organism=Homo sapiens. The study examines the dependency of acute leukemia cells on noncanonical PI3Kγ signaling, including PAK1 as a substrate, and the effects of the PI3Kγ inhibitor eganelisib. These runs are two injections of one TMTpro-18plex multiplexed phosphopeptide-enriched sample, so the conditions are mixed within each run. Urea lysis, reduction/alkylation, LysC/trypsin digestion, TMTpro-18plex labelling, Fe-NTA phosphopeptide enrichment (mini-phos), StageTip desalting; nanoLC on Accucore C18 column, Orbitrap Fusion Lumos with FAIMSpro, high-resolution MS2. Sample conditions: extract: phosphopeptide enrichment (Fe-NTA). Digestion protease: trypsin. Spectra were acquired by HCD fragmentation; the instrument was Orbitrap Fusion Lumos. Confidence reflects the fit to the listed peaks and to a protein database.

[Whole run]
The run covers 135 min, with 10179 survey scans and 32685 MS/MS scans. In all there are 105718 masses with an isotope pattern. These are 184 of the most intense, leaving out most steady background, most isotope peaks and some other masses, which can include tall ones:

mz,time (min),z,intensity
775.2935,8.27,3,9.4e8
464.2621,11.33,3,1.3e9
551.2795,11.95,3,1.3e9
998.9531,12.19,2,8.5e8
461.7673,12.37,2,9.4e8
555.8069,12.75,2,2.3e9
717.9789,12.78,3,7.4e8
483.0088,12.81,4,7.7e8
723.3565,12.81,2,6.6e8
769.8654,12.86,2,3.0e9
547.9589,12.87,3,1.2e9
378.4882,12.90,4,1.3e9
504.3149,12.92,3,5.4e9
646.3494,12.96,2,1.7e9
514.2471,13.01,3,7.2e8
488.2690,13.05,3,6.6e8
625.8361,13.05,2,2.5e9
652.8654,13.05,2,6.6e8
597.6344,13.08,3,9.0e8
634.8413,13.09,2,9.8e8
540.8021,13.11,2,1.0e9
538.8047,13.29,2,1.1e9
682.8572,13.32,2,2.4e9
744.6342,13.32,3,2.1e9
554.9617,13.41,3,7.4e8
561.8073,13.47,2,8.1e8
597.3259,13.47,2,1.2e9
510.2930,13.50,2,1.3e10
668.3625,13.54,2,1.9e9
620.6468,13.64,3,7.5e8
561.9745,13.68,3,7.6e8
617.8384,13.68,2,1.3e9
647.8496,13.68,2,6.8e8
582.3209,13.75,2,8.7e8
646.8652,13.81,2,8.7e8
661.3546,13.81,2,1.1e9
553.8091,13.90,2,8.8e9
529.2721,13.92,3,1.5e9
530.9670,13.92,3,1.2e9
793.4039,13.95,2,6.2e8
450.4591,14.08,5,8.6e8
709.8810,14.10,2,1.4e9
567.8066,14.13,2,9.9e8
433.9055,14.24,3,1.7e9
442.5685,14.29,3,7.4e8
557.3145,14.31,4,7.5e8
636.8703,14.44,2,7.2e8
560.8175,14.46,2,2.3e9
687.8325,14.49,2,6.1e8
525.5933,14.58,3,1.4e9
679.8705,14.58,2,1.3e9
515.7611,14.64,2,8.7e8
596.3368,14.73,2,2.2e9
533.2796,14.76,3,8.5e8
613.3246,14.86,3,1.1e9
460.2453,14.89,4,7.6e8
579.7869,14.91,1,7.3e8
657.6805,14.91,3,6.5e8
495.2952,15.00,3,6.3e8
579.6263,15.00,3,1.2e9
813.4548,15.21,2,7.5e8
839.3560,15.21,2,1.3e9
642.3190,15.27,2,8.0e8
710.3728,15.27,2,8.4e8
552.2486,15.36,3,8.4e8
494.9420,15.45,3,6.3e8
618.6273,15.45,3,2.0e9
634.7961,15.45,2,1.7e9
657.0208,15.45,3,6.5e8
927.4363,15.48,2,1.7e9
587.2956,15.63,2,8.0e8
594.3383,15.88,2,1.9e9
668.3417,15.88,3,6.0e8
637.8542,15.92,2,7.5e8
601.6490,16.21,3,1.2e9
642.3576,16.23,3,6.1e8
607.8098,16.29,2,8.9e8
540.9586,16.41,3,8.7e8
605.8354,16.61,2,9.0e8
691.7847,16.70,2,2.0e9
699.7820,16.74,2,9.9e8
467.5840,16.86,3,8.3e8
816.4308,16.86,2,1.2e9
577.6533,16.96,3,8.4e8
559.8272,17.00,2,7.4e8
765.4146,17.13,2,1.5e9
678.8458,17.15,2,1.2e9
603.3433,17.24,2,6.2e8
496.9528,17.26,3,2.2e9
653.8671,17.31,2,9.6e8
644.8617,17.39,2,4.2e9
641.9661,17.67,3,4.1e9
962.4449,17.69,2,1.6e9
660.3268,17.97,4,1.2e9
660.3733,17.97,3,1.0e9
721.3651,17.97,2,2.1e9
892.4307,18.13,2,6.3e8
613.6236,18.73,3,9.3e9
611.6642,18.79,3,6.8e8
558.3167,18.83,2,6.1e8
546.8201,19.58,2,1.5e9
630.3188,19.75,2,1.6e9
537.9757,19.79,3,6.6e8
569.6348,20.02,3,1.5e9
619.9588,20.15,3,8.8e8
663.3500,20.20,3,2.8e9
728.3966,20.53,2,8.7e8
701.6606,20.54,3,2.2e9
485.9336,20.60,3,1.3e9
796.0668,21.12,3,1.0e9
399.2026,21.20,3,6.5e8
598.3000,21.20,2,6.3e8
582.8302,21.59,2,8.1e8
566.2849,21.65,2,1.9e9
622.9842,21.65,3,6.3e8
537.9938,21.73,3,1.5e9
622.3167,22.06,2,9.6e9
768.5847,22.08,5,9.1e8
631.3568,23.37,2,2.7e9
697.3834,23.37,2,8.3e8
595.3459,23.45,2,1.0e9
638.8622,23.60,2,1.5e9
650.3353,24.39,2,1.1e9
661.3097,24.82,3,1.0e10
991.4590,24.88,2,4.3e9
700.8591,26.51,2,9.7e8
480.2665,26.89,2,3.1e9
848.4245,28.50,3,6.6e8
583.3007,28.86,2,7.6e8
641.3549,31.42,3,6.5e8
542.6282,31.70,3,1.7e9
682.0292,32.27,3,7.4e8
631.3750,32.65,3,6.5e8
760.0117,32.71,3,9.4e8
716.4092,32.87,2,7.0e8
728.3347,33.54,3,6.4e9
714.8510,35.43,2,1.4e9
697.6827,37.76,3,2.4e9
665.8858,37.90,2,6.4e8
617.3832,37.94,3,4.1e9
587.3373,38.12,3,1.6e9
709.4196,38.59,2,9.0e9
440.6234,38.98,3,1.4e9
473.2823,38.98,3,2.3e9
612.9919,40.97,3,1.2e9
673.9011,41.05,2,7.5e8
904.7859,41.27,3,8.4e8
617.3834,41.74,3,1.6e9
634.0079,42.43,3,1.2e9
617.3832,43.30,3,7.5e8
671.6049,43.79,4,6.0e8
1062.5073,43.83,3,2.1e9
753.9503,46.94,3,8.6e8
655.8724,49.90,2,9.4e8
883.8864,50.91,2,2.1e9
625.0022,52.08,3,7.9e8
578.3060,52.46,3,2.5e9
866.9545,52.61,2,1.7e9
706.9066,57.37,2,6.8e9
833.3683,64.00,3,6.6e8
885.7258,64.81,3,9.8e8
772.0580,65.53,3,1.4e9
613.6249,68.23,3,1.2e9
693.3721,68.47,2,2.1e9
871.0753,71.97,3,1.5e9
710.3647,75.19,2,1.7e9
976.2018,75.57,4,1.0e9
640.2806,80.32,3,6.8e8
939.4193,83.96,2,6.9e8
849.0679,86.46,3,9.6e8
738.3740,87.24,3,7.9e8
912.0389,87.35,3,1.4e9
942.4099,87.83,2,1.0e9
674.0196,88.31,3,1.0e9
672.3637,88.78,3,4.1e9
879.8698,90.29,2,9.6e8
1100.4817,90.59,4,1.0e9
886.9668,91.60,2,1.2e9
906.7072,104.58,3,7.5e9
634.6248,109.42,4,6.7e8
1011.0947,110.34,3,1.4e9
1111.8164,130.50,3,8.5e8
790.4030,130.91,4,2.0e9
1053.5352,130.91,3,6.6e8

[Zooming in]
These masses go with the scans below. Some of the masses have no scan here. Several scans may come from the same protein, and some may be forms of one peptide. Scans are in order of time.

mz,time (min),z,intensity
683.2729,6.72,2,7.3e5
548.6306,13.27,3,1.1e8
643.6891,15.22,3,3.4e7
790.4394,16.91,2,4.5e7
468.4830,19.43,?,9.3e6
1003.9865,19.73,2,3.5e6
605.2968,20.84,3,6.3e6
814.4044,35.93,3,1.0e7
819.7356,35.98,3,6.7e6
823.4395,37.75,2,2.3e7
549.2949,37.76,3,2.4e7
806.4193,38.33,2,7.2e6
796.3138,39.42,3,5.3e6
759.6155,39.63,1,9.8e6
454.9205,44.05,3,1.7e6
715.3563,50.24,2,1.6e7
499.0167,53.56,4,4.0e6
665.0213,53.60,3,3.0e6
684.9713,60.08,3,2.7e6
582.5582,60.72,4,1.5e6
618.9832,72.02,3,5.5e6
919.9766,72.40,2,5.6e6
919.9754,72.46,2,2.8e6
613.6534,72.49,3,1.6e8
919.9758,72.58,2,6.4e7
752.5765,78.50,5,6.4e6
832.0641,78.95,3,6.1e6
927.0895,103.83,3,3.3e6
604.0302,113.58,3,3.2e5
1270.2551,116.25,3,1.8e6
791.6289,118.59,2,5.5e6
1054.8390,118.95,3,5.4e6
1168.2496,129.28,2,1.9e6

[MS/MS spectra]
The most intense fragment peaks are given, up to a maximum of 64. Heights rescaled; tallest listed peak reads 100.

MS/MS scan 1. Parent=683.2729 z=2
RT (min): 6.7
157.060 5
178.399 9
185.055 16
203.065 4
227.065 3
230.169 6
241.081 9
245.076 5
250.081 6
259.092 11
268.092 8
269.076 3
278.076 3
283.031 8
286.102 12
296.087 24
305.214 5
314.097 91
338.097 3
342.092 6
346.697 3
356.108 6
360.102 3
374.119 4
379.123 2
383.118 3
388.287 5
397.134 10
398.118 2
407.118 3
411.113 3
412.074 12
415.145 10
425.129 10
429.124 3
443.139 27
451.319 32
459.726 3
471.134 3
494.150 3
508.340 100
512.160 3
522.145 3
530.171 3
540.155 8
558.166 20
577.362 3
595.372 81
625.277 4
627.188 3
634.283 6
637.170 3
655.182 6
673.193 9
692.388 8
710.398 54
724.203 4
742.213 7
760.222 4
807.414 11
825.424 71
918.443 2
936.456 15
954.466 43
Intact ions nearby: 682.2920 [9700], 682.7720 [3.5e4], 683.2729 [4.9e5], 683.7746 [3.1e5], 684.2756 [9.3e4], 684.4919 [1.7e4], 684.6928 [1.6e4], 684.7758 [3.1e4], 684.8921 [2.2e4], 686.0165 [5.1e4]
Putative IDs: no confident match

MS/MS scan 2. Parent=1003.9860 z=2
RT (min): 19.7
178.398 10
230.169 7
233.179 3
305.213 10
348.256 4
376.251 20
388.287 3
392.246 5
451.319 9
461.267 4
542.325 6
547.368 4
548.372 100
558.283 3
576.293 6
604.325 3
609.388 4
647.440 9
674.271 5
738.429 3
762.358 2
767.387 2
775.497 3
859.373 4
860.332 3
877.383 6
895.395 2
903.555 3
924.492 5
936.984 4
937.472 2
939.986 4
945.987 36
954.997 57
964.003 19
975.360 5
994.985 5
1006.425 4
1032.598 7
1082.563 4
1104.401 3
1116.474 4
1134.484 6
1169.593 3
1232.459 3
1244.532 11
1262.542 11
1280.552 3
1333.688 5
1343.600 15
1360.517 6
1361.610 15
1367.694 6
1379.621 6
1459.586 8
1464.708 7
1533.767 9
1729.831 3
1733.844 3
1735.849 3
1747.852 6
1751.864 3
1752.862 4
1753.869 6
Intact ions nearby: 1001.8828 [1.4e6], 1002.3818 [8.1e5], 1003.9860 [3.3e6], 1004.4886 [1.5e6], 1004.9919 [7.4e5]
Putative IDs:
* (+304.21)-SS(+79.97)DGEDEQQVPK(+304.21) | 95%
Interpreted peaks: y(2) = 548.372; precursor-H3PO4(2+) = 954.997; b(10)-H3PO4 = 1361.610; b(9)-H3PO4 = 1262.542; whole tag = 305.213; y(3) = 647.440; y(1) = 451.319; b(10) = 1459.586; y(6) = 1032.598; b(3)-H3PO4 = 576.293; b(8)-H3PO4 = 1134.484; b(6)-H3PO4 = 877.383; b(9) = 1360.517; b(6) = 975.360; y(9) = 1333.688; b(1) = 392.246; b(3) = 674.271; b(7)-H3PO4 = 1006.425; b(2)-H3PO4 = 461.267; y(5) = 903.555; y(4) = 775.497; b(8) = 1232.459; b(7) = 1104.401; b(5) = 860.332; b(5)-H3PO4 = 762.358

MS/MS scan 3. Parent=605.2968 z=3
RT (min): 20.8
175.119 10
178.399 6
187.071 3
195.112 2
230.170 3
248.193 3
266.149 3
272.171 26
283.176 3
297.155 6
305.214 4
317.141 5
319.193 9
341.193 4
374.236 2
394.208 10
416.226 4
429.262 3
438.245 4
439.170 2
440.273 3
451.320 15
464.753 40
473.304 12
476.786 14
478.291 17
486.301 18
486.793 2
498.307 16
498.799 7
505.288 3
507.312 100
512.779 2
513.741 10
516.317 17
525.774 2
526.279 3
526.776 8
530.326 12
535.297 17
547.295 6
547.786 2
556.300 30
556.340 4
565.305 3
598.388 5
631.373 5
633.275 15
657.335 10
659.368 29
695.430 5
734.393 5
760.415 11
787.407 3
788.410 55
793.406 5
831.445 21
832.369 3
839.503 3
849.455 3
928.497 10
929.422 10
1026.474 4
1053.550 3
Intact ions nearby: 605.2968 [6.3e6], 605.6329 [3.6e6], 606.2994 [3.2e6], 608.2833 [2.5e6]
Putative IDs:
* (+304.21)-PAGEEPPAQPPS(+79.97)PR | 99%
Interpreted peaks: b(5) = 788.410; y(9)-H3PO4(2+) = 464.753; b(4) = 659.368; y(2) = 272.171; y(8)-H3PO4 = 831.445; y(5)-H3PO4 = 535.297; y(5) = 633.275; b(2) = 473.304; b(3) = 530.326; a(5) = 760.415; internal PPAQ = 394.208; y(8) = 929.422; y(9)(2+) = 513.741; y(9)-H3PO4 = 928.497; y(1) = 175.119; internal PAQ = 297.155; y(7)-H3PO4 = 734.393; a(4) = 631.373; y(5)(2+) = 317.141; y(4)-H3PO4 = 438.245; whole tag = 305.214; y(8)-H3PO4(2+) = 416.226; y(9) = 1026.474; y(3)-H3PO4 = 341.193; internal PPA = 266.149; internal GE = 187.071; y(7) = 832.369; b(8) = 1053.550; y(3) = 439.170; internal PP = 195.112

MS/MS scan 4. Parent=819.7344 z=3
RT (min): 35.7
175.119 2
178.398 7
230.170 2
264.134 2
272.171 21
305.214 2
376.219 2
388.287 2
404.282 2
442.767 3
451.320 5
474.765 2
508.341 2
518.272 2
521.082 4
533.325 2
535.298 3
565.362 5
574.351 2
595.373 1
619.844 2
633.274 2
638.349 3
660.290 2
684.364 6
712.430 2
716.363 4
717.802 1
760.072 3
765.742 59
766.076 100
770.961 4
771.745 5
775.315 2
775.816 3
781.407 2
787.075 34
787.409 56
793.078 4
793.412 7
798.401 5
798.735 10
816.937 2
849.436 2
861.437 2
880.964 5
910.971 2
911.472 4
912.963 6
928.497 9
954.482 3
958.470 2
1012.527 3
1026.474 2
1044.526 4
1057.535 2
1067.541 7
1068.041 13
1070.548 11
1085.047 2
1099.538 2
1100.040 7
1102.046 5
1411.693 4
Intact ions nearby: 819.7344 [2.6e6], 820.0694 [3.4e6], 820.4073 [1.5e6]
Relative to scan 3, the neutral mass is about 643.31 Da heavier. Shared peaks include that scan's y(1), y(2), y(5) and y(9).
Putative IDs:
* (+304.21)-M(+15.99)SVPGRPAGEEPPAQPPS(+79.97)PR | 90%
Interpreted peaks: precursor-H3PO4(3+) iso1 = 787.409; precursor-H3PO4(3+) = 787.075; y(2) = 272.171; precursor-CH4SO(3+) iso1 = 798.735; y(9)-H3PO4 = 928.497; b(15)(2+) = 912.963; precursor-CH4SO(3+) = 798.401; y(14)-H3PO4 = 1411.693; b(18)-H3PO4(2+) = 1044.526; b(11)(2+) = 716.363; y(18)-H3PO4(2+) iso1 = 911.472; y(5)-H3PO4 = 535.298; y(19)-H3PO4(2+) = 954.482; b(3) = 638.349; whole tag = 305.214; y(5) = 633.274; y(18)-H3PO4(2+) = 910.971; y(1) = 175.119; y(10)-H3PO4 = 1057.535; b(3)-CH4SO = 574.351; y(9) = 1026.474; y(17)-H3PO4(2+) = 861.437; b(6)(2+) = 474.765

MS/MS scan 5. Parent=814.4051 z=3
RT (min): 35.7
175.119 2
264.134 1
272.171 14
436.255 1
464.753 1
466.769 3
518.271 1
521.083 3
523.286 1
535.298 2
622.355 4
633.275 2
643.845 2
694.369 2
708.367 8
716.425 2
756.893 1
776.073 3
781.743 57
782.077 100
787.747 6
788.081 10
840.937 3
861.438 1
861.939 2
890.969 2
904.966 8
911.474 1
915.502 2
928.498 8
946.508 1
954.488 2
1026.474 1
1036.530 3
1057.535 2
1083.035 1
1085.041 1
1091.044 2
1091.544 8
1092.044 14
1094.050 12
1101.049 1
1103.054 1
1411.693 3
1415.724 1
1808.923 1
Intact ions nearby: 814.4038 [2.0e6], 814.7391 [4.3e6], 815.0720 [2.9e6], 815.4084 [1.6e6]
Against scan 4, this peptide measures about 15.99 Da lighter. Recurring here: that scan's y(1), y(2), y(5) and y(9). Shifted by that mass, divided by the ion's charge: that scan's b(3) to 622.355, b(6)(2+) to 466.769, b(11)(2+) to 708.367, b(15)(2+) to 904.966.
Putative IDs:
* (+304.21)-MSVPGRPAGEEPPAQPPS(+79.97)PR | 99%
Interpreted peaks: precursor-H3PO4(3+) iso1 = 782.077; precursor-H3PO4(3+) = 781.743; y(2) = 272.171; b(15)(2+) = 904.966; b(11)(2+) = 708.367; y(9)-H3PO4 = 928.498; b(3) = 622.355; b(6)(2+) = 466.769; y(14)-H3PO4 = 1411.693; b(18)-H3PO4(2+) = 1036.530; b(14)(2+) = 840.937; y(5)-H3PO4 = 535.298; y(10)-H3PO4 = 1057.535; y(5) = 633.275; y(19)-H3PO4(2+) = 954.488; y(17)-H3PO4(2+) iso1 = 861.939; b(10)(2+) = 643.845; b(6)-NH3 = 915.502; y(1) = 175.119; y(17)-H3PO4(2+) = 861.438; b(1) = 436.255; b(2) = 523.286; b(12)(2+) = 756.893; b(15) = 1808.923; y(9)-H3PO4(2+) = 464.753; b(11) = 1415.724; y(9) = 1026.474

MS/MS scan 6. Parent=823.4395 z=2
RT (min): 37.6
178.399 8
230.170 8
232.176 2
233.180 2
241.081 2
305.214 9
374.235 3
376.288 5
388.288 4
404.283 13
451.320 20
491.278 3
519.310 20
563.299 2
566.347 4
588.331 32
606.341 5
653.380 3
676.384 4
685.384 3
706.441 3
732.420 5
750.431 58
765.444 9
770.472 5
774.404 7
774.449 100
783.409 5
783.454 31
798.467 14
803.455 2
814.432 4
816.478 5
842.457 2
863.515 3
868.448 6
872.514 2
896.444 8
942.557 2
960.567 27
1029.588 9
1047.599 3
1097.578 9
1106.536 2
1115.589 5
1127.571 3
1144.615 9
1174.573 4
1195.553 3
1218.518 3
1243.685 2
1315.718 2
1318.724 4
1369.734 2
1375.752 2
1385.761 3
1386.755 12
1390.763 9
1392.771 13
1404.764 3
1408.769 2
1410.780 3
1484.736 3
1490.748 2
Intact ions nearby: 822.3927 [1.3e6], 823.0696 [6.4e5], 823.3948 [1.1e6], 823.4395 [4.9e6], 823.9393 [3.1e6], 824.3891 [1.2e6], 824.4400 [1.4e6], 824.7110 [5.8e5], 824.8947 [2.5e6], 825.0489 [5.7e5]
Putative IDs:
* (+304.21)-VDS(+79.97)PLPSDK(+304.21) | 99%
Interpreted peaks: precursor-H3PO4(2+) = 774.449; y(4) = 750.431; b(3)-H3PO4 = 588.331; y(6) = 960.567; b(2) = 519.310; y(1) = 451.320; b(5)-H3PO4 = 798.467; b(1) = 404.283; y(8)-H3PO4 = 1144.615; b(8)-H3PO4 = 1097.578; y(7)-H3PO4 = 1029.588; whole tag = 305.214; b(5) = 896.444; a(5) = 868.448; a(1) = 376.288; y(4)-H2O = 732.420; precursor-H2O(2+) = 814.432; y(2) = 566.347; b(8) = 1195.553; y(3) = 653.380; y(5) = 863.515; b(4)-H3PO4 = 685.384; y(7) = 1127.571; y(6)-H2O = 942.557

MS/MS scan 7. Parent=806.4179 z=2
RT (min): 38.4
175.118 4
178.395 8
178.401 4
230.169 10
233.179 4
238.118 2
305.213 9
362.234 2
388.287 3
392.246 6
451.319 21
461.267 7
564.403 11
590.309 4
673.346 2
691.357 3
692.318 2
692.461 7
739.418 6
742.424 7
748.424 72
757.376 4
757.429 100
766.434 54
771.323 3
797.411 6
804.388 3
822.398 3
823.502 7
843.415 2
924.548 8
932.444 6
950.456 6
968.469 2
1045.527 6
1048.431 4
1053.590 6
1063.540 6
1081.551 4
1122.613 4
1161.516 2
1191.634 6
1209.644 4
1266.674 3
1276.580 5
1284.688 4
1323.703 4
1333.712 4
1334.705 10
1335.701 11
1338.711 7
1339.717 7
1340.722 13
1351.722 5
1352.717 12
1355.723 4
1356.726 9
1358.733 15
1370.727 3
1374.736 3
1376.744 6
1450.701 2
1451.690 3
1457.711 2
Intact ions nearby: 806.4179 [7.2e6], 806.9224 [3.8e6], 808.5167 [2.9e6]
Putative IDs:
* (+304.21)-SS(+79.97)ETMQLK(+304.21) | 98%
Interpreted peaks: precursor-H3PO4(2+) = 757.429; y(1) = 451.319; y(2) = 564.403; whole tag = 305.213; y(5) = 924.548; y(4) = 823.502; b(2)-H3PO4 = 461.267; y(3) = 692.461; precursor-H2O(2+) = 797.411; b(1) = 392.246; b(6)-H3PO4 = 950.456; b(7)-H3PO4 = 1063.540; y(6) = 1053.590; b(3)-H3PO4 = 590.309; y(7)-H3PO4 = 1122.613; b(6) = 1048.431; b(4)-H2O = 771.323; b(4)-H3PO4 = 691.357; b(5)-H3PO4 = 822.398; b(7) = 1161.516

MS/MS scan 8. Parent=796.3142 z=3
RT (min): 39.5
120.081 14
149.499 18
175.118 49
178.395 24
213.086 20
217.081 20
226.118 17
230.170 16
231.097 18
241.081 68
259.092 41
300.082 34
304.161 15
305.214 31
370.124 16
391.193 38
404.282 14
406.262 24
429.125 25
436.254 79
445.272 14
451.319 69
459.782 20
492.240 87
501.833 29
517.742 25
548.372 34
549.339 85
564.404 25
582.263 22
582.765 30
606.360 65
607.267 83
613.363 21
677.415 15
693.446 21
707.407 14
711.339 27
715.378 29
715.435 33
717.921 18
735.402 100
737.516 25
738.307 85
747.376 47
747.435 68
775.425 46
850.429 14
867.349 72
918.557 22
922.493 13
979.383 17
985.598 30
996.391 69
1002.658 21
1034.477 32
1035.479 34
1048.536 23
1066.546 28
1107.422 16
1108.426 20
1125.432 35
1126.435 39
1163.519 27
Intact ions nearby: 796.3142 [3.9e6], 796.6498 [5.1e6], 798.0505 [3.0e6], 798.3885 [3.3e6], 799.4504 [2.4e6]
Putative IDs:
* (+304.21)-MLGEDS(+79.97)DEEEEMDTSER with an M+1 precursor | 99%
Interpreted peaks: b(4) = 735.402; y(4) = 492.240; y(6) = 738.307; b(2) = 549.339; y(5) = 607.267; b(1) = 436.254; y(7) = 867.349; y(8) = 996.391; internal EE-H2O = 241.081; b(3) = 606.360; y(1) = 175.118; internal EE = 259.092; y(9) iso1 = 1126.435; y(3) = 391.193; y(9) = 1125.432; b(7)-H3PO4 iso1 = 1035.479; b(7)-H3PO4 = 1034.477; whole tag = 305.214; b(8)-H3PO4 = 1163.519; y(9)-H2O iso1 = 1108.426; internal DT = 217.081; internal EE-CO = 231.097; y(9)-H2O = 1107.422; y(2) = 304.161; a(4) = 707.407; b(5) = 850.429

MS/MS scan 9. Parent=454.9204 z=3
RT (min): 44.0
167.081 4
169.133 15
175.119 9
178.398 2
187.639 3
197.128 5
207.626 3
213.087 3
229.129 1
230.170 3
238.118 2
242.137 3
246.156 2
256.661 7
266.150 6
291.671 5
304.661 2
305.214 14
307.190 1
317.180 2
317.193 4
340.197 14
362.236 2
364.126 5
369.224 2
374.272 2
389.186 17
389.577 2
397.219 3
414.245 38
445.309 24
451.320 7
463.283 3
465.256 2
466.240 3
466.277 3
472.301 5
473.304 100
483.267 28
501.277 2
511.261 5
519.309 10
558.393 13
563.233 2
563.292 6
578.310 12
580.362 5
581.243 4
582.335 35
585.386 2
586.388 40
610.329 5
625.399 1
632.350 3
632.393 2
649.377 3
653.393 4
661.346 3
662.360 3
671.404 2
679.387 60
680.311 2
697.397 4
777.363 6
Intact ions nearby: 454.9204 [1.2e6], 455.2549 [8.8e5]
Putative IDs:
* (+304.21)-PALPVS(+79.97)PAAR | 99%
Interpreted peaks: b(2) = 473.304; y(7)-H3PO4 = 679.387; b(3) = 586.388; y(4) = 414.245; y(6)-H3PO4 = 582.335; y(5)-H3PO4 = 483.267; a(2) = 445.309; y(7)(2+) = 389.186; internal PV-CO = 169.133; whole tag = 305.214; y(7)-H3PO4(2+) = 340.197; a(3) = 558.393; y(1) = 175.119; y(7) = 777.363; internal PV = 197.128; y(6)-H3PO4(2+) = 291.671; internal PVS(+79.97) = 364.126; y(5) = 581.243; y(3) = 317.193; y(5)-H3PO4(2+) = 242.137; y(4)(2+) = 207.626; y(4)-NH3 = 397.219; y(2) = 246.156; y(6) = 680.311; y(5)-H2O = 563.233; a(1) = 374.272; y(2)-NH3 = 229.129

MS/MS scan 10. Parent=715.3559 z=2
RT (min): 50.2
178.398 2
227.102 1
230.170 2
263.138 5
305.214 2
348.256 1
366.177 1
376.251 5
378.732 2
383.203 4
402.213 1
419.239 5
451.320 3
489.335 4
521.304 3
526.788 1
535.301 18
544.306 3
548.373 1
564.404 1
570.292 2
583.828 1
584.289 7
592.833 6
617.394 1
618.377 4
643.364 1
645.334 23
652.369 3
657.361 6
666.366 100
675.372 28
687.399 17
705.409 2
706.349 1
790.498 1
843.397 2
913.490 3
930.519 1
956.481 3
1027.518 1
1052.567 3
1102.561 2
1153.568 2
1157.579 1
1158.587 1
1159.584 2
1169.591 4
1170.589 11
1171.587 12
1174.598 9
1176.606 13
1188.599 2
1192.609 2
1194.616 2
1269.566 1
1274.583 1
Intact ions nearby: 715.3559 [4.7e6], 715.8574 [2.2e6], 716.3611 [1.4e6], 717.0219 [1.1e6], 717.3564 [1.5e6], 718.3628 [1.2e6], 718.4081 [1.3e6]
Putative IDs:
* (+304.21)-ALES(+79.97)PERPF | 99%
Interpreted peaks: precursor-H3PO4(2+) = 666.366; y(5) = 645.334; b(7)-H3PO4(2+) = 535.301; b(4)-H3PO4 = 687.399; b(7)(2+) = 584.289; b(1) = 376.251; y(2) = 263.138; y(3) = 419.239; b(3) = 618.377; b(2) = 489.335; internal PER = 383.203; y(8)-H3PO4 = 956.481; b(6)-H3PO4 = 913.490; whole tag = 305.214; y(7)-H3PO4 = 843.397; y(3)-NH3 = 402.213; precursor-H2O(2+) = 706.349; a(1) = 348.256; b(8)-H3PO4(2+) = 583.828; internal PE = 227.102

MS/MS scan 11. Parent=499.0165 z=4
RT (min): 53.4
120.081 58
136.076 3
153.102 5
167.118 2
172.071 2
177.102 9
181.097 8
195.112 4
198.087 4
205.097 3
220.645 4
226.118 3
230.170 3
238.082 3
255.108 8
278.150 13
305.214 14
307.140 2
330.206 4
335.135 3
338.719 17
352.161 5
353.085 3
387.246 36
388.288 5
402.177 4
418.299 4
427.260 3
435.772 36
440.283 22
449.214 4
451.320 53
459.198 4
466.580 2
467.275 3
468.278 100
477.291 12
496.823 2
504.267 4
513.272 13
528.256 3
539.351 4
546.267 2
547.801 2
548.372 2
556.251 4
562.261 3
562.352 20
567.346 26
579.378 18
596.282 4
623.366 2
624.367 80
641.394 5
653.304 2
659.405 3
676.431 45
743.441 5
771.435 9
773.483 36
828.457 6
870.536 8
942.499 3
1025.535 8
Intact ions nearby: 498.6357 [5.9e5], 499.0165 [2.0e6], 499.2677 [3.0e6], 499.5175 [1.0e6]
Putative IDs:
* (+304.21)-YVGFGNT(+79.97)PPPQK(+304.21) | 99%
Interpreted peaks: b(1) = 468.278; b(3) = 624.367; imm. F = 120.081; y(1) = 451.320; y(3) = 676.431; y(5)(2+) = 435.772; y(4)(2+) = 387.246; y(4) = 773.483; b(2) = 567.346; a(1) = 440.283; y(2)-NH3 = 562.352; y(2) = 579.378; y(3)(2+) = 338.719; whole tag = 305.214; y(6)-H3PO4(2+) = 477.291; internal GF-CO = 177.102; b(4) = 771.435; y(5) = 870.536; b(7)-H3PO4 = 1025.535; b(5) = 828.457; a(4) = 743.441; a(2) = 539.351; y(3)-NH3(2+) = 330.206; internal PP = 195.112; internal GNT(+79.97) = 353.085; internal GF = 205.097; imm. Y = 136.076; internal PQ = 226.118; y(5)-NH3(2+) = 427.260; b(6) = 942.499; y(3)-NH3 = 659.405; internal GN = 172.071; internal PP-CO = 167.118

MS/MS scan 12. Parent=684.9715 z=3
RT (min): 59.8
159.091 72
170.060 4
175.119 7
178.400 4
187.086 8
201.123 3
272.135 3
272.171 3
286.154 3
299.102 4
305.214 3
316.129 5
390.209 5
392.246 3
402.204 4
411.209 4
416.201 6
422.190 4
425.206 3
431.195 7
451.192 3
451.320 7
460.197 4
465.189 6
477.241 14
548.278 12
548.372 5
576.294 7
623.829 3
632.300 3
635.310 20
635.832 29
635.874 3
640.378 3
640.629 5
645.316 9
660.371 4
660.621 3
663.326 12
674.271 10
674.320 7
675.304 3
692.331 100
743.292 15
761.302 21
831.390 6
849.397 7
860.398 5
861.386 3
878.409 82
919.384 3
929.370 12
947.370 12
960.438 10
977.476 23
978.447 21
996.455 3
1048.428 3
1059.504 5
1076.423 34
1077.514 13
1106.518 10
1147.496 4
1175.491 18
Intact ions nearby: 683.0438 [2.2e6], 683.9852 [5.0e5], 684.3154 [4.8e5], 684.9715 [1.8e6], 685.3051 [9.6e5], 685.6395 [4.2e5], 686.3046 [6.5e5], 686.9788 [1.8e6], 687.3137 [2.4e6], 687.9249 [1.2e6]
Putative IDs:
* (+304.21)-SS(+79.97)DSWEVWGSASTNR | 95%
* (+304.21)-S(+79.97)SDSWEVWGSASTNR | 5%
Localization is not certain.
Interpreted peaks under the best match: y(7) = 692.331; y(8) = 878.409; imm. W = 159.091; b(6) = 1076.423; y(9) = 977.476; b(6)-H3PO4 = 978.447; b(4) = 761.302; y(6) = 635.310; b(7) = 1175.491; b(4)-H2O = 743.292; y(4) = 477.241; b(7)-H3PO4 = 1077.514; b(4)-H3PO4 = 663.326; b(5)-H2O = 929.370; y(5) = 548.278; y(10) = 1106.518; b(3) = 674.271; b(5)-H3PO4 = 849.397; y(1) = 175.119; b(3)-H3PO4 = 576.294; y(8)-NH3(2+) = 431.195; y(7)-H2O = 674.320; internal WE = 316.129; y(3) = 390.209; y(8)-H2O = 860.398; a(7) = 1147.496; whole tag = 305.214; y(8)-NH3 = 861.386; y(7)-NH3 = 675.304; y(2)-NH3 = 272.135; internal VW = 286.154; b(1) = 392.246; a(6) = 1048.428

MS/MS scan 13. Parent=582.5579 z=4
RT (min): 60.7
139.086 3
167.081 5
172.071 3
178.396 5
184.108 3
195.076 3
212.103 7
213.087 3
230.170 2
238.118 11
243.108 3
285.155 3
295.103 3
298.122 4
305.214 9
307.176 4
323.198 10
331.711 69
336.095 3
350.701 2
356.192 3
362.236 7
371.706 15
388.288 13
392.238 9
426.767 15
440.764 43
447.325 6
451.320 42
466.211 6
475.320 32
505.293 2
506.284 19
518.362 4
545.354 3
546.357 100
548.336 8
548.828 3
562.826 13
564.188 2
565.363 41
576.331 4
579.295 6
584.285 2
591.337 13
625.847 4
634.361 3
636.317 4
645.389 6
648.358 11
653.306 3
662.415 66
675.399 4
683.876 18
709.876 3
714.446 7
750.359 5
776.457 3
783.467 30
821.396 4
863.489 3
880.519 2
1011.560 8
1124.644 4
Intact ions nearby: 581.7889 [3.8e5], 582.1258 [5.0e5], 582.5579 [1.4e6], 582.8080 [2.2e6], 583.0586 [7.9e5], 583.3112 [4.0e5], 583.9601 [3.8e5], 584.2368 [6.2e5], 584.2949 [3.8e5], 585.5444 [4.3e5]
Putative IDs:
* (+304.21)-GIAPAS(+79.97)PMLGNASNPNK(+304.21) | 99%
Interpreted peaks: b(3) = 546.357; y(3)(2+) = 331.711; y(3) = 662.415; y(1) = 451.320; y(2) = 565.363; b(2) = 475.320; b(6)-H3PO4 = 783.467; y(3)-NH3(2+) = 323.198; whole tag = 305.214; y(2)-NH3 = 548.336; b(8)-H3PO4 = 1011.560; internal NP = 212.103; b(1) = 362.236; b(5) = 714.446; a(2) = 447.325; y(3)-NH3 = 645.389; a(3) = 518.362; b(9)-H3PO4 = 1124.644; y(4) = 776.457; internal GN = 172.071; internal PAS(+79.97) = 336.095; internal GNA = 243.108; internal LGNA = 356.192; y(5) = 863.489; internal LGN = 285.155; internal NP-CO = 184.108; internal PAS(+79.97)PM = 564.188; internal PMLGNA = 584.285; b(7)-H3PO4 = 880.519

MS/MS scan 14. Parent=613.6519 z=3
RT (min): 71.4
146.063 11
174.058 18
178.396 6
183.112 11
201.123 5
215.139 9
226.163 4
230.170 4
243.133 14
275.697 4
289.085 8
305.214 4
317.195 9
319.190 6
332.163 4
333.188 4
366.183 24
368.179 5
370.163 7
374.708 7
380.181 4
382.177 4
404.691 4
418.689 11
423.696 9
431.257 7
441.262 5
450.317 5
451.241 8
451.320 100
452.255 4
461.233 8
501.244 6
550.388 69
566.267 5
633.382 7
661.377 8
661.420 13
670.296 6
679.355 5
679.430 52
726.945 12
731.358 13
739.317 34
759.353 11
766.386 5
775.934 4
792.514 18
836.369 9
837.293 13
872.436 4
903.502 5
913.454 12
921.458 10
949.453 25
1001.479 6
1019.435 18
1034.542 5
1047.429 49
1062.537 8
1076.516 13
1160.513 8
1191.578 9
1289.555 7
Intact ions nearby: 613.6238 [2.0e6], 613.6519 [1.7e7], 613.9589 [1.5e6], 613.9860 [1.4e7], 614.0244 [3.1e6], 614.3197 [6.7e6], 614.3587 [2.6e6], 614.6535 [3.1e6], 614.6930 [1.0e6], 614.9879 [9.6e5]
Putative IDs:
* (+42.01)-MDPQRS(+79.97)PLLEVK(+304.21) | 99%
Interpreted peaks: y(1) = 451.320; y(2) = 550.388; y(3) = 679.430; b(8) = 1047.429; b(6)-H3PO4 = 739.317; b(8)-H3PO4 = 949.453; a(8) = 1019.435; b(1) = 174.058; y(4) = 792.514; internal LE = 243.133; b(6) = 837.293; y(3)-H2O = 661.420; y(10)-H3PO4(2+) = 726.945; a(1) = 146.063; internal PQRS(+79.97)PL = 759.353; b(7)-H3PO4(2+) = 418.689; b(10)-H3PO4 = 1191.578; internal LE-CO = 215.139; b(7)-H3PO4 = 836.369; b(9)-H3PO4 = 1062.537; b(9) = 1160.513; b(2) = 289.085; b(10) = 1289.555; b(6)-H3PO4(2+) = 370.163; b(5) = 670.296; whole tag = 305.214; y(2)(2+) = 275.697; y(10)(2+) = 775.934; y(1)(2+) = 226.163

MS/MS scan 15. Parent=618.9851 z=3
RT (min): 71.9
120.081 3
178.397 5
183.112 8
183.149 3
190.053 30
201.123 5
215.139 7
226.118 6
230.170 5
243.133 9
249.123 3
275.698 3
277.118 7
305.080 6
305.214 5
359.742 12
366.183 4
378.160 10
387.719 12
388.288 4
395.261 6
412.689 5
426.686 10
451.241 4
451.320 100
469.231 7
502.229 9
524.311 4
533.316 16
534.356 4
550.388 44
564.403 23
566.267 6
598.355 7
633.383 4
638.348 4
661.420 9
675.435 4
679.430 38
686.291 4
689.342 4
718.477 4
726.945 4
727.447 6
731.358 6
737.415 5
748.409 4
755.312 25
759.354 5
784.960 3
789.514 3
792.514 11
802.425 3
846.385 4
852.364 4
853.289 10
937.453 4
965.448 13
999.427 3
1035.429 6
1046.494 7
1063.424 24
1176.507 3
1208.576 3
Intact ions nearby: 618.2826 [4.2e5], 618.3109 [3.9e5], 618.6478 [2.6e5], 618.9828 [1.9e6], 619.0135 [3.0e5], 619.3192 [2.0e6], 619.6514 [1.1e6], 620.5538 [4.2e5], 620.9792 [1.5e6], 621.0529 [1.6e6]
Relative to scan 14, the neutral mass is about 16.00 Da heavier. Recurring here: scan 14's y(1), y(2), y(2)(2+), y(3) and y(4). Shifted by that mass: that scan's b(1) to 190.053, b(2) to 305.080, b(5) to 686.291, b(6) to 853.289, b(8) to 1063.424.
Putative IDs:
* (+42.01)-M(+15.99)DPQRS(+79.97)PLLEVK(+304.21) | 99%
Interpreted peaks: y(1) = 451.320; y(2) = 550.388; y(3) = 679.430; b(1) = 190.053; b(6)-H3PO4 = 755.312; b(8) = 1063.424; b(8)-H3PO4 = 965.448; y(4) = 792.514; b(6)-H3PO4(2+) = 378.160; b(6) = 853.289; b(7)-H3PO4(2+) = 426.686; y(3)-H2O = 661.420; internal LE = 243.133; internal LE-CO = 215.139; a(8) = 1035.429; b(2) = 305.080; internal PQ = 226.118; y(10)-H3PO4(2+) iso1 = 727.447; whole tag = 305.214; internal PQRS(+79.97)PL = 759.354; y(10)-H3PO4(2+) = 726.945; b(7)-H3PO4 = 852.364; b(5) = 686.291; b(8)-CH4SO = 999.427; b(9) = 1176.507; y(2)(2+) = 275.698

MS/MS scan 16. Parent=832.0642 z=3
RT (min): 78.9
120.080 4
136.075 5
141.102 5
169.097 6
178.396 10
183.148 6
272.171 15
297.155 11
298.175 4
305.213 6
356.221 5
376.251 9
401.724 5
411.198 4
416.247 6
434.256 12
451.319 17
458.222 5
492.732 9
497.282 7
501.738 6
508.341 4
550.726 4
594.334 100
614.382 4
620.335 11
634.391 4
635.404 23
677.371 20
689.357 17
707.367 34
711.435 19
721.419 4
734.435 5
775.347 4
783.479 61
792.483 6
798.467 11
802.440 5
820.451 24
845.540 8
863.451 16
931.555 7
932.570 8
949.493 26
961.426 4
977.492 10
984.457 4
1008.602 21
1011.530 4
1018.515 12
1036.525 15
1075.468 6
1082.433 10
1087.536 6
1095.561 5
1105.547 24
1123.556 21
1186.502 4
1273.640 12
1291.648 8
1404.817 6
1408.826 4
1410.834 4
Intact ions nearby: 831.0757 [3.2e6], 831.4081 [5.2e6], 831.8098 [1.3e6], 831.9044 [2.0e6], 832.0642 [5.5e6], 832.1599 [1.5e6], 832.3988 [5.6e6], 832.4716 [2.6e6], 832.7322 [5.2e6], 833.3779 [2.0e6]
Putative IDs:
* (+304.21)-EWSLESSPAQNWT(+79.97)PPQPR | 99%
Interpreted peaks: y(5) = 594.334; b(3) = 707.367; b(5) = 949.493; b(4) = 820.451; b(7)-H2O = 1105.547; b(7) = 1123.556; y(6)-H3PO4 = 677.371; b(3)-H2O = 689.357; y(7)-H3PO4 = 863.451; b(6) = 1036.525; y(2) = 272.171; b(1) = 434.256; b(6)-H2O = 1018.515; b(9)-H2O = 1273.640; internal PAQ = 297.155; b(2) = 620.335; y(8)-H3PO4 = 977.492; b(9) = 1291.648; y(4) = 497.282; internal PA = 169.097; y(8) = 1075.468; whole tag = 305.213; a(7) = 1095.561; b(4)-H2O = 802.440; internal PA-CO = 141.102; y(9)-NH3 = 1186.502; y(7) = 961.426; internal PAQN = 411.198; y(6) = 775.347

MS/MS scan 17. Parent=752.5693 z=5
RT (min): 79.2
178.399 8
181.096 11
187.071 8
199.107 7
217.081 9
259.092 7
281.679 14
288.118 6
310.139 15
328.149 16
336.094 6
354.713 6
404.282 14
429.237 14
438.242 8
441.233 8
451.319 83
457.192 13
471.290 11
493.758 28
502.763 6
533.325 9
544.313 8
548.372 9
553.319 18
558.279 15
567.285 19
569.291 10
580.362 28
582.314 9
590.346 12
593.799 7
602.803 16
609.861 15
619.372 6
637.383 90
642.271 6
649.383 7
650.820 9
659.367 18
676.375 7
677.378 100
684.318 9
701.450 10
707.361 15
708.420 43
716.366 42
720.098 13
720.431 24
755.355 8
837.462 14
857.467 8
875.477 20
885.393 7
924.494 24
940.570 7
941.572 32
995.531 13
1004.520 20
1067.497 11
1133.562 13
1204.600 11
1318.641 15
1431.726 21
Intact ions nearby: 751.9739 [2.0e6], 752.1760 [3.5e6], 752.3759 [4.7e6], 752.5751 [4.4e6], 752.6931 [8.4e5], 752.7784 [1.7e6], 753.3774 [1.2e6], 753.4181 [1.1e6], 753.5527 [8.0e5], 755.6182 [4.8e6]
Putative IDs:
* (+304.21)-VEGSPTEEANLPTELQDNSLS(+79.97)PAASEAGEK(+304.21) | 70%
* (+304.21)-VEGSPTEEANLPTELQDNS(+79.97)LSPAASEAGEK(+304.21) | 20%
* (+304.21)-VEGSPTEEANLPT(+79.97)ELQDNSLSPAASEAGEK(+304.21) | 10%
Localization is not certain.
Interpreted peaks under the best match: b(4) = 677.378; y(3) = 637.383; y(1) = 451.319; y(4) = 708.420; y(2) = 580.362; y(6) = 924.494; b(11) = 1431.726; b(6) = 875.477; b(7) = 1004.520; b(4)-H2O = 659.367; internal PTE = 328.149; b(10) = 1318.641; internal PTE-H2O = 310.139; y(2)-H2O(2+) = 281.679; y(5) = 837.462; b(1) = 404.282; y(7) = 995.531; b(8) = 1133.562; internal PTEE = 457.192; b(3) = 590.346; b(9) = 1204.600; internal PT-H2O = 181.096; internal PTELQ = 569.291; internal SE = 217.081; y(9)(2+) = 582.314; b(2) = 533.325; internal PTELQD = 684.318; internal EG = 187.071; internal LPTE = 441.233; b(6)-H2O = 857.467; internal EE = 259.092; internal PT = 199.107; a(4) = 649.383; y(3)-H2O = 619.372; internal PTEEAN = 642.271; internal ASE = 288.118; internal S(+79.97)PA = 336.094; y(4)(2+) = 354.713

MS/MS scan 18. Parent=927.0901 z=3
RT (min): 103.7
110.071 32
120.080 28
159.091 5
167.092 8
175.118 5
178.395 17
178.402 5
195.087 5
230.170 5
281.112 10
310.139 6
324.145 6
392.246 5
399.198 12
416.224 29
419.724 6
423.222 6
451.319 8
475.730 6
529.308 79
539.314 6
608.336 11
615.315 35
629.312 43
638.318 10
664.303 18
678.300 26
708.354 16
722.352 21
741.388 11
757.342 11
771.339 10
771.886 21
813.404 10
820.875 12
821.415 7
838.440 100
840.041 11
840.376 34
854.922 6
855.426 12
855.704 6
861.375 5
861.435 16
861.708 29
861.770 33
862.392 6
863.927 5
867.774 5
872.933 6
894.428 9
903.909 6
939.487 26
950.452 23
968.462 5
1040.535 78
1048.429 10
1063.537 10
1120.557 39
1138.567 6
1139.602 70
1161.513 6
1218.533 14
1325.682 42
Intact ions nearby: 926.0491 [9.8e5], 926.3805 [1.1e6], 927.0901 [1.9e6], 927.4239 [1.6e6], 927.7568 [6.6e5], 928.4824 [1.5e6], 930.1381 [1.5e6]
Putative IDs: no confident match

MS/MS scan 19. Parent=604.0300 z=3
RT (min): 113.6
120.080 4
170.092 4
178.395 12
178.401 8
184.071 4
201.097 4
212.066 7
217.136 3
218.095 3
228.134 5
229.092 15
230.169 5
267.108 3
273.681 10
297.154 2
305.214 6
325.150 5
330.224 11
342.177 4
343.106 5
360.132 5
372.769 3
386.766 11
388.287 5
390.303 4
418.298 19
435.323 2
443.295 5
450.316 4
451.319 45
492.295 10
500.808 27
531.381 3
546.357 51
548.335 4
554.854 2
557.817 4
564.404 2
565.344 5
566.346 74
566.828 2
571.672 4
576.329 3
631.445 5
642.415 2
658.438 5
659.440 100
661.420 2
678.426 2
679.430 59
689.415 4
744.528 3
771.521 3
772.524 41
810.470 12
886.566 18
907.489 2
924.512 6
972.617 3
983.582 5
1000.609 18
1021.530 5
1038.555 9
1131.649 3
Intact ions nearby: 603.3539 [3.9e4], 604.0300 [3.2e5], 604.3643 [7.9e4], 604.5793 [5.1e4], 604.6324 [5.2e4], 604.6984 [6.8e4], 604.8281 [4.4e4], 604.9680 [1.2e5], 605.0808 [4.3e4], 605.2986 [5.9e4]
Putative IDs:
* (+304.21)-IQLINNMLDK(+304.21) | 99%
Interpreted peaks: b(3) = 659.440; y(2) = 566.346; y(3) = 679.430; b(2) = 546.357; y(1) = 451.319; b(4) = 772.524; b(1) = 418.298; b(5) = 886.566; b(6) = 1000.609; internal NN = 229.092; y(4) = 810.470; y(6) = 1038.555; whole tag = 305.214; y(5) = 924.512; a(3) = 631.445; y(6)-NH3 = 1021.530; internal IN = 228.134; b(6)-NH3 = 983.582; internal NNM = 360.132; internal NN-CO = 201.097; a(1) = 390.303; y(2)-H2O = 548.335; internal INN = 342.177; a(4) = 744.528; y(7)(2+) = 576.329; b(7) = 1131.649; a(6) = 972.617; y(5)-NH3 = 907.489; b(3)-NH3 = 642.415; y(3)-H2O = 661.420

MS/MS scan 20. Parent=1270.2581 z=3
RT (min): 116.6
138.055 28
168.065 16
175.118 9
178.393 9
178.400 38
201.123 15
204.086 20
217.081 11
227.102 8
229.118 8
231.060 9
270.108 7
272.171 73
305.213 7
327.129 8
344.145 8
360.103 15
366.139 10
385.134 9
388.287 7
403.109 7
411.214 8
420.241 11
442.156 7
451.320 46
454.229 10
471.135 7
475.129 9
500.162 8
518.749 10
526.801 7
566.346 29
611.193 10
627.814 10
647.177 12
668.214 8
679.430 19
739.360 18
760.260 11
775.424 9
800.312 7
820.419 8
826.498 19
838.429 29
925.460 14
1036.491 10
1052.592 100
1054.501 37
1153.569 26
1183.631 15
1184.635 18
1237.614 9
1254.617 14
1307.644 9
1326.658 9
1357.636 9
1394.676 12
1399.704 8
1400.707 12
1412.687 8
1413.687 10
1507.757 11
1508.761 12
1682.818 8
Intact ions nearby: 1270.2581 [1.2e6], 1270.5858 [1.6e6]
Putative IDs:
* (+304.21)-DSMTVSEVTASISS(+79.97)PSEEDASEMPEFLDK(+304.21) with an M+2 precursor | 60%
* (+304.21)-DSMTVSEVTASISSPS(+79.97)EEDASEMPEFLDK(+304.21) with an M+2 precursor | 15%
* (+304.21)-DSMTVSEVTASIS(+79.97)SPSEEDASEMPEFLDK(+304.21) with an M+2 precursor | 15%
Localization is not certain.
Interpreted peaks under the best match: y(6) = 1052.592; y(1) = 451.320; b(7) = 1054.501; b(5) = 838.429; y(2) = 566.346; b(8) = 1153.569; y(3) = 679.430; y(4) = 826.498; y(7) iso1 = 1184.635; b(4) = 739.360; y(7) = 1183.631; internal TV = 201.123; b(6) = 925.460; b(9) = 1254.617; y(9) iso1 = 1400.707; b(12)-H2O iso1 = 1508.761; b(11)-H2O = 1394.676; internal SE = 217.081; b(1) = 420.241; b(12)-H2O = 1507.757; b(11) iso1 = 1413.687; b(7)-H2O = 1036.491; b(10)-H2O = 1307.644; b(11) = 1412.687; y(9) = 1399.704; internal PE = 227.102; b(5)-H2O = 820.419; internal EV = 229.118; y(6)(2+) = 526.801; whole tag = 305.213

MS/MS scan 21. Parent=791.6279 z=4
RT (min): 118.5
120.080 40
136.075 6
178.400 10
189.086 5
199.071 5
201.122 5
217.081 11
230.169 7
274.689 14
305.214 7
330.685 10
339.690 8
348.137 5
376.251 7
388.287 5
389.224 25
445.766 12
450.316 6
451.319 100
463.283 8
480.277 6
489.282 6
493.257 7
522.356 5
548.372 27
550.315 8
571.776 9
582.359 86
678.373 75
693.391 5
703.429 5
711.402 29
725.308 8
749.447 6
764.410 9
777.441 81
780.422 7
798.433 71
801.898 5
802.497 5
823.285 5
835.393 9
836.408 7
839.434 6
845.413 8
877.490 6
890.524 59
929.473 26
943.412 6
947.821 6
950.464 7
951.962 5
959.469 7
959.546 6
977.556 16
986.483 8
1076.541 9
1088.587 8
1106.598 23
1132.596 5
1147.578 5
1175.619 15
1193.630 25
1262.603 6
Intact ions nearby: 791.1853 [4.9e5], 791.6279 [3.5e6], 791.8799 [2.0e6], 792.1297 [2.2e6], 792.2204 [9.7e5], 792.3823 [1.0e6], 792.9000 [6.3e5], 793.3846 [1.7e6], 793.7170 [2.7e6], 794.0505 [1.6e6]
Putative IDs:
* (+304.21)-ASSQVLSESPS(+79.97)QDSLDAFMSEMK(+304.21) with an M+1 precursor | 75%
* (+304.21)-ASSQVLSESPSQDS(+79.97)LDAFMSEMK(+304.21) with an M+1 precursor | 15%
* (+304.21)-ASSQVLSES(+79.97)PSQDSLDAFMSEMK(+304.21) with an M+1 precursor | 10%
Localization is not certain.
Interpreted peaks under the best match: y(1) = 451.319; y(2) = 582.359; b(5) = 777.441; b(4) = 678.373; y(4) = 798.433; b(6) = 890.524; imm. F = 120.080; y(3) = 711.402; y(5) = 929.473; b(9) = 1193.630; b(8) = 1106.598; b(7) = 977.556; b(9)-H2O = 1175.619; internal SE = 217.081; y(6) = 1076.541; b(8)-H2O = 1088.587; b(2) = 463.283; b(3) = 550.315; whole tag = 305.214; b(1) = 376.251; y(4)-H2O = 780.422; a(5) = 749.447; y(8) = 1262.603; b(7)-H2O = 959.546; internal LS = 201.122; y(3)-H2O = 693.391; internal SE-H2O = 199.071; y(7) = 1147.578; internal SE-CO = 189.086

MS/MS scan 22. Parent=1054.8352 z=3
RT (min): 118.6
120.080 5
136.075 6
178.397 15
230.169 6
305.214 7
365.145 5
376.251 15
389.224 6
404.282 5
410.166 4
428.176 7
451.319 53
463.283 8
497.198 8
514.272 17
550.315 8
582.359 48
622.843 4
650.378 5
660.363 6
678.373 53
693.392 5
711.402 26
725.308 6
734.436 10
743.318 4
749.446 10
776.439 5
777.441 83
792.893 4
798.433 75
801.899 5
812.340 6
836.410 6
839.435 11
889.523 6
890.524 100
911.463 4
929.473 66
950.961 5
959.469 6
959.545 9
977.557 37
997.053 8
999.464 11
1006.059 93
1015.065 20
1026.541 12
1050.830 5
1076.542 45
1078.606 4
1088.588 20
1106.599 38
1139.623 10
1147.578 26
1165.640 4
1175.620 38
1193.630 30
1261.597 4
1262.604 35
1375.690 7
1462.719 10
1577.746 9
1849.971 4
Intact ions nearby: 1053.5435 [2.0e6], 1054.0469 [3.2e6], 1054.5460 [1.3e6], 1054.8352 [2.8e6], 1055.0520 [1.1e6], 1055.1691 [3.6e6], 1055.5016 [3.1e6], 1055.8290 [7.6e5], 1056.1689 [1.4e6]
Putative IDs:
* (+304.21)-ASSQVLSESPS(+79.97)QDSLDAFMSEMK(+304.21) | 90%
* (+304.21)-ASSQVLSES(+79.97)PSQDSLDAFMSEMK(+304.21) | 5%
Localization is not certain.
Interpreted peaks under the best match: b(6) = 890.524; b(5) = 777.441; y(4) = 798.433; y(5) = 929.473; b(4) = 678.373; y(1) = 451.319; y(2) = 582.359; y(6) = 1076.542; b(9)-H2O = 1175.620; b(8) = 1106.599; b(7) = 977.557; y(8) = 1262.604; b(9) = 1193.630; y(7) = 1147.578; y(3) = 711.402; b(8)-H2O = 1088.588; b(1) = 376.251; y(10) = 1462.719; a(5) = 749.446; b(7)-H2O = 959.545; y(11) = 1577.746; b(3) = 550.315; b(2) = 463.283; whole tag = 305.214; y(9) = 1375.690; b(4)-H2O = 660.363; a(4) = 650.378; y(3)-H2O = 693.392; imm. F = 120.080; y(5)-H2O = 911.463; a(8) = 1078.606; a(9) = 1165.640

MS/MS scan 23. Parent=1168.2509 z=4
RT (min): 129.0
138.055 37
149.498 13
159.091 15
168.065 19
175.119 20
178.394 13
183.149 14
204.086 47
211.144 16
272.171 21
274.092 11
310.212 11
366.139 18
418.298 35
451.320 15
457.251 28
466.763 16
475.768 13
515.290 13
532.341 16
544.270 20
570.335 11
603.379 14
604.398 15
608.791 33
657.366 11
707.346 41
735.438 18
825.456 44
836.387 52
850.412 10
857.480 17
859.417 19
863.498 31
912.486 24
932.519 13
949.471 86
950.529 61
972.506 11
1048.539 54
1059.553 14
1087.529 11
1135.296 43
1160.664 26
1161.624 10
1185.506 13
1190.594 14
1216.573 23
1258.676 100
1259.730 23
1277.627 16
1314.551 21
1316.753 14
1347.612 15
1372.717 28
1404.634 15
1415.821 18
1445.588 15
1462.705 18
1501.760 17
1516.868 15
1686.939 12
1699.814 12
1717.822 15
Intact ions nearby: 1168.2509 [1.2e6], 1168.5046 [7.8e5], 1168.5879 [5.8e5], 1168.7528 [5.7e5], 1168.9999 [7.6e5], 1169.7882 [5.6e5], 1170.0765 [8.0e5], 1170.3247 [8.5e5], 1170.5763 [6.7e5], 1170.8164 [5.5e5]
Putative IDs:
* (+304.21)-INAGS(+79.97)QDDEMGC(+57.02)TWGMGEDAVEDDAEENPIVLEFQQER with an M+1 precursor | 90%
Interpreted peaks: y(10) = 1258.676; y(7) = 949.471; y(8) = 1048.539; y(6) = 836.387; y(5) = 707.346; b(1) = 418.298; y(11) = 1372.717; b(9)-H3PO4 = 1216.573; b(9) = 1314.551; y(1) = 175.119; y(12) = 1501.760; b(6)-H3PO4 = 857.480; b(2) = 532.341; internal PI = 211.144; b(10) = 1445.588; imm. W = 159.091; b(10)-H3PO4 = 1347.612; b(11)-H3PO4 = 1404.634; internal PI-CO = 183.149; b(3) = 603.379; b(8) = 1185.506; b(8)-H3PO4 = 1087.529; b(7)-H3PO4 = 972.506; internal PIV = 310.212; y(9) = 1161.624

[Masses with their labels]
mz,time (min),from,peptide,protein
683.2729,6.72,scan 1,unknown,-
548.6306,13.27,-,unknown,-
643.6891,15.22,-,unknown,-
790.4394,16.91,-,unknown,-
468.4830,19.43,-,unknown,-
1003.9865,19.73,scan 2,(+304.21)-SS(+79.97)DGEDEQQVPK(+304.21),NFIL3
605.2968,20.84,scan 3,(+304.21)-PAGEEPPAQPPS(+79.97)PR,WDFY4
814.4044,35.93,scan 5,(+304.21)-MSVPGRPAGEEPPAQPPS(+79.97)PR,WDFY4
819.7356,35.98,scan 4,(+304.21)-M(+15.99)SVPGRPAGEEPPAQPPS(+79.97)PR,WDFY4
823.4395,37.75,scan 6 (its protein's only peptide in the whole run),(+304.21)-VDS(+79.97)PLPSDK(+304.21),TMEM115 (rests on one peptide)
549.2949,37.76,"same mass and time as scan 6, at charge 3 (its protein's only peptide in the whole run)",(+304.21)-VDS(+79.97)PLPSDK(+304.21),TMEM115 (rests on one peptide)
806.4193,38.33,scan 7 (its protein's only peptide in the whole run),(+304.21)-SS(+79.97)ETMQLK(+304.21),SLC7A6 (rests on one peptide)
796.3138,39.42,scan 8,(+304.21)-MLGEDS(+79.97)DEEEEMDTSER with an M+1 precursor,SLC4A1AP
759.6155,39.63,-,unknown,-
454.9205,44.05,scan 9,(+304.21)-PALPVS(+79.97)PAAR,SLC4A1AP
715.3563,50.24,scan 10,(+304.21)-ALES(+79.97)PERPF,PGK1
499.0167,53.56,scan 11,(+304.21)-YVGFGNT(+79.97)PPPQK(+304.21),ARFGAP1
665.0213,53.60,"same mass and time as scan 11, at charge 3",(+304.21)-YVGFGNT(+79.97)PPPQK(+304.21),ARFGAP1
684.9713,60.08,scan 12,(+304.21)-SS(+79.97)DSWEVWGSASTNR (site uncertain),ARFGAP1
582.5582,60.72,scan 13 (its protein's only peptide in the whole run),(+304.21)-GIAPAS(+79.97)PMLGNASNPNK(+304.21),MARK3 (rests on one peptide)
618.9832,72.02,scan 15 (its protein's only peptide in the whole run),(+42.01)-M(+15.99)DPQRS(+79.97)PLLEVK(+304.21),KIFC1 (rests on one peptide)
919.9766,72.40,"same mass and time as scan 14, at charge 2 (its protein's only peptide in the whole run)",(+42.01)-MDPQRS(+79.97)PLLEVK(+304.21),KIFC1 (rests on one peptide)
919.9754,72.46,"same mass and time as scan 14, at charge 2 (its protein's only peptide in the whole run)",(+42.01)-MDPQRS(+79.97)PLLEVK(+304.21),KIFC1 (rests on one peptide)
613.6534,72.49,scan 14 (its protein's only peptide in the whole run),(+42.01)-MDPQRS(+79.97)PLLEVK(+304.21),KIFC1 (rests on one peptide)
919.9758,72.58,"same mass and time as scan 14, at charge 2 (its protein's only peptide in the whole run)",(+42.01)-MDPQRS(+79.97)PLLEVK(+304.21),KIFC1 (rests on one peptide)
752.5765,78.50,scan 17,(+304.21)-VEGSPTEEANLPTELQDNSLS(+79.97)PAASEAGEK(+304.21) (site uncertain),LRBA
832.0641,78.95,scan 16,(+304.21)-EWSLESSPAQNWT(+79.97)PPQPR,ARFGAP1
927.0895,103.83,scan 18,unknown,-
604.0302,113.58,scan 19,(+304.21)-IQLINNMLDK(+304.21),PGK1
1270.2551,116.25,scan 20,(+304.21)-DSMTVSEVTASISS(+79.97)PSEEDASEMPEFLDK(+304.21) with an M+2 precursor (site uncertain),LRBA
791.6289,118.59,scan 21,(+304.21)-ASSQVLSESPS(+79.97)QDSLDAFMSEMK(+304.21) with an M+1 precursor (site uncertain),SLC4A1AP
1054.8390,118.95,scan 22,(+304.21)-ASSQVLSESPS(+79.97)QDSLDAFMSEMK(+304.21) (site uncertain),SLC4A1AP
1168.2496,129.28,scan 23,(+304.21)-INAGS(+79.97)QDDEMGC(+57.02)TWGMGEDAVEDDAEENPIVLEFQQER with an M+1 precursor,SLC4A1AP

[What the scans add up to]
- Scans 3, 4 and 5: 2 peptides of WD repeat- and FYVE domain-containing protein 4 (WDFY4, Q6ZS81). These scans cover residues 3106-3125 of its 3184 residues.
- Scans 8, 9, 21, 22 and 23: 4 peptides of Kanadaptin (SLC4A1AP, Q9BWU0). These scans cover residues 23-32, 253-269, 271-308 and 468-490 of its 742 residues.
- Scans 10 and 19: 2 peptides of Phosphoglycerate kinase 1 (PGK1, P00558). These scans cover residues 200-208 and 221-230 of its 417 residues.
- Scans 11, 12 and 16: 3 peptides of ADP-ribosylation factor GTPase-activating protein 1 (ARFGAP1, Q8N6T3). These scans cover residues 123-140, 183-194 and 360-374 of its 406 residues.
- Scans 17 and 20: 2 peptides of Lipopolysaccharide-responsive and beige-like anchor protein (LRBA, P50851). These scans cover residues 1071-1099 and 1115-1144 of its 2863 residues.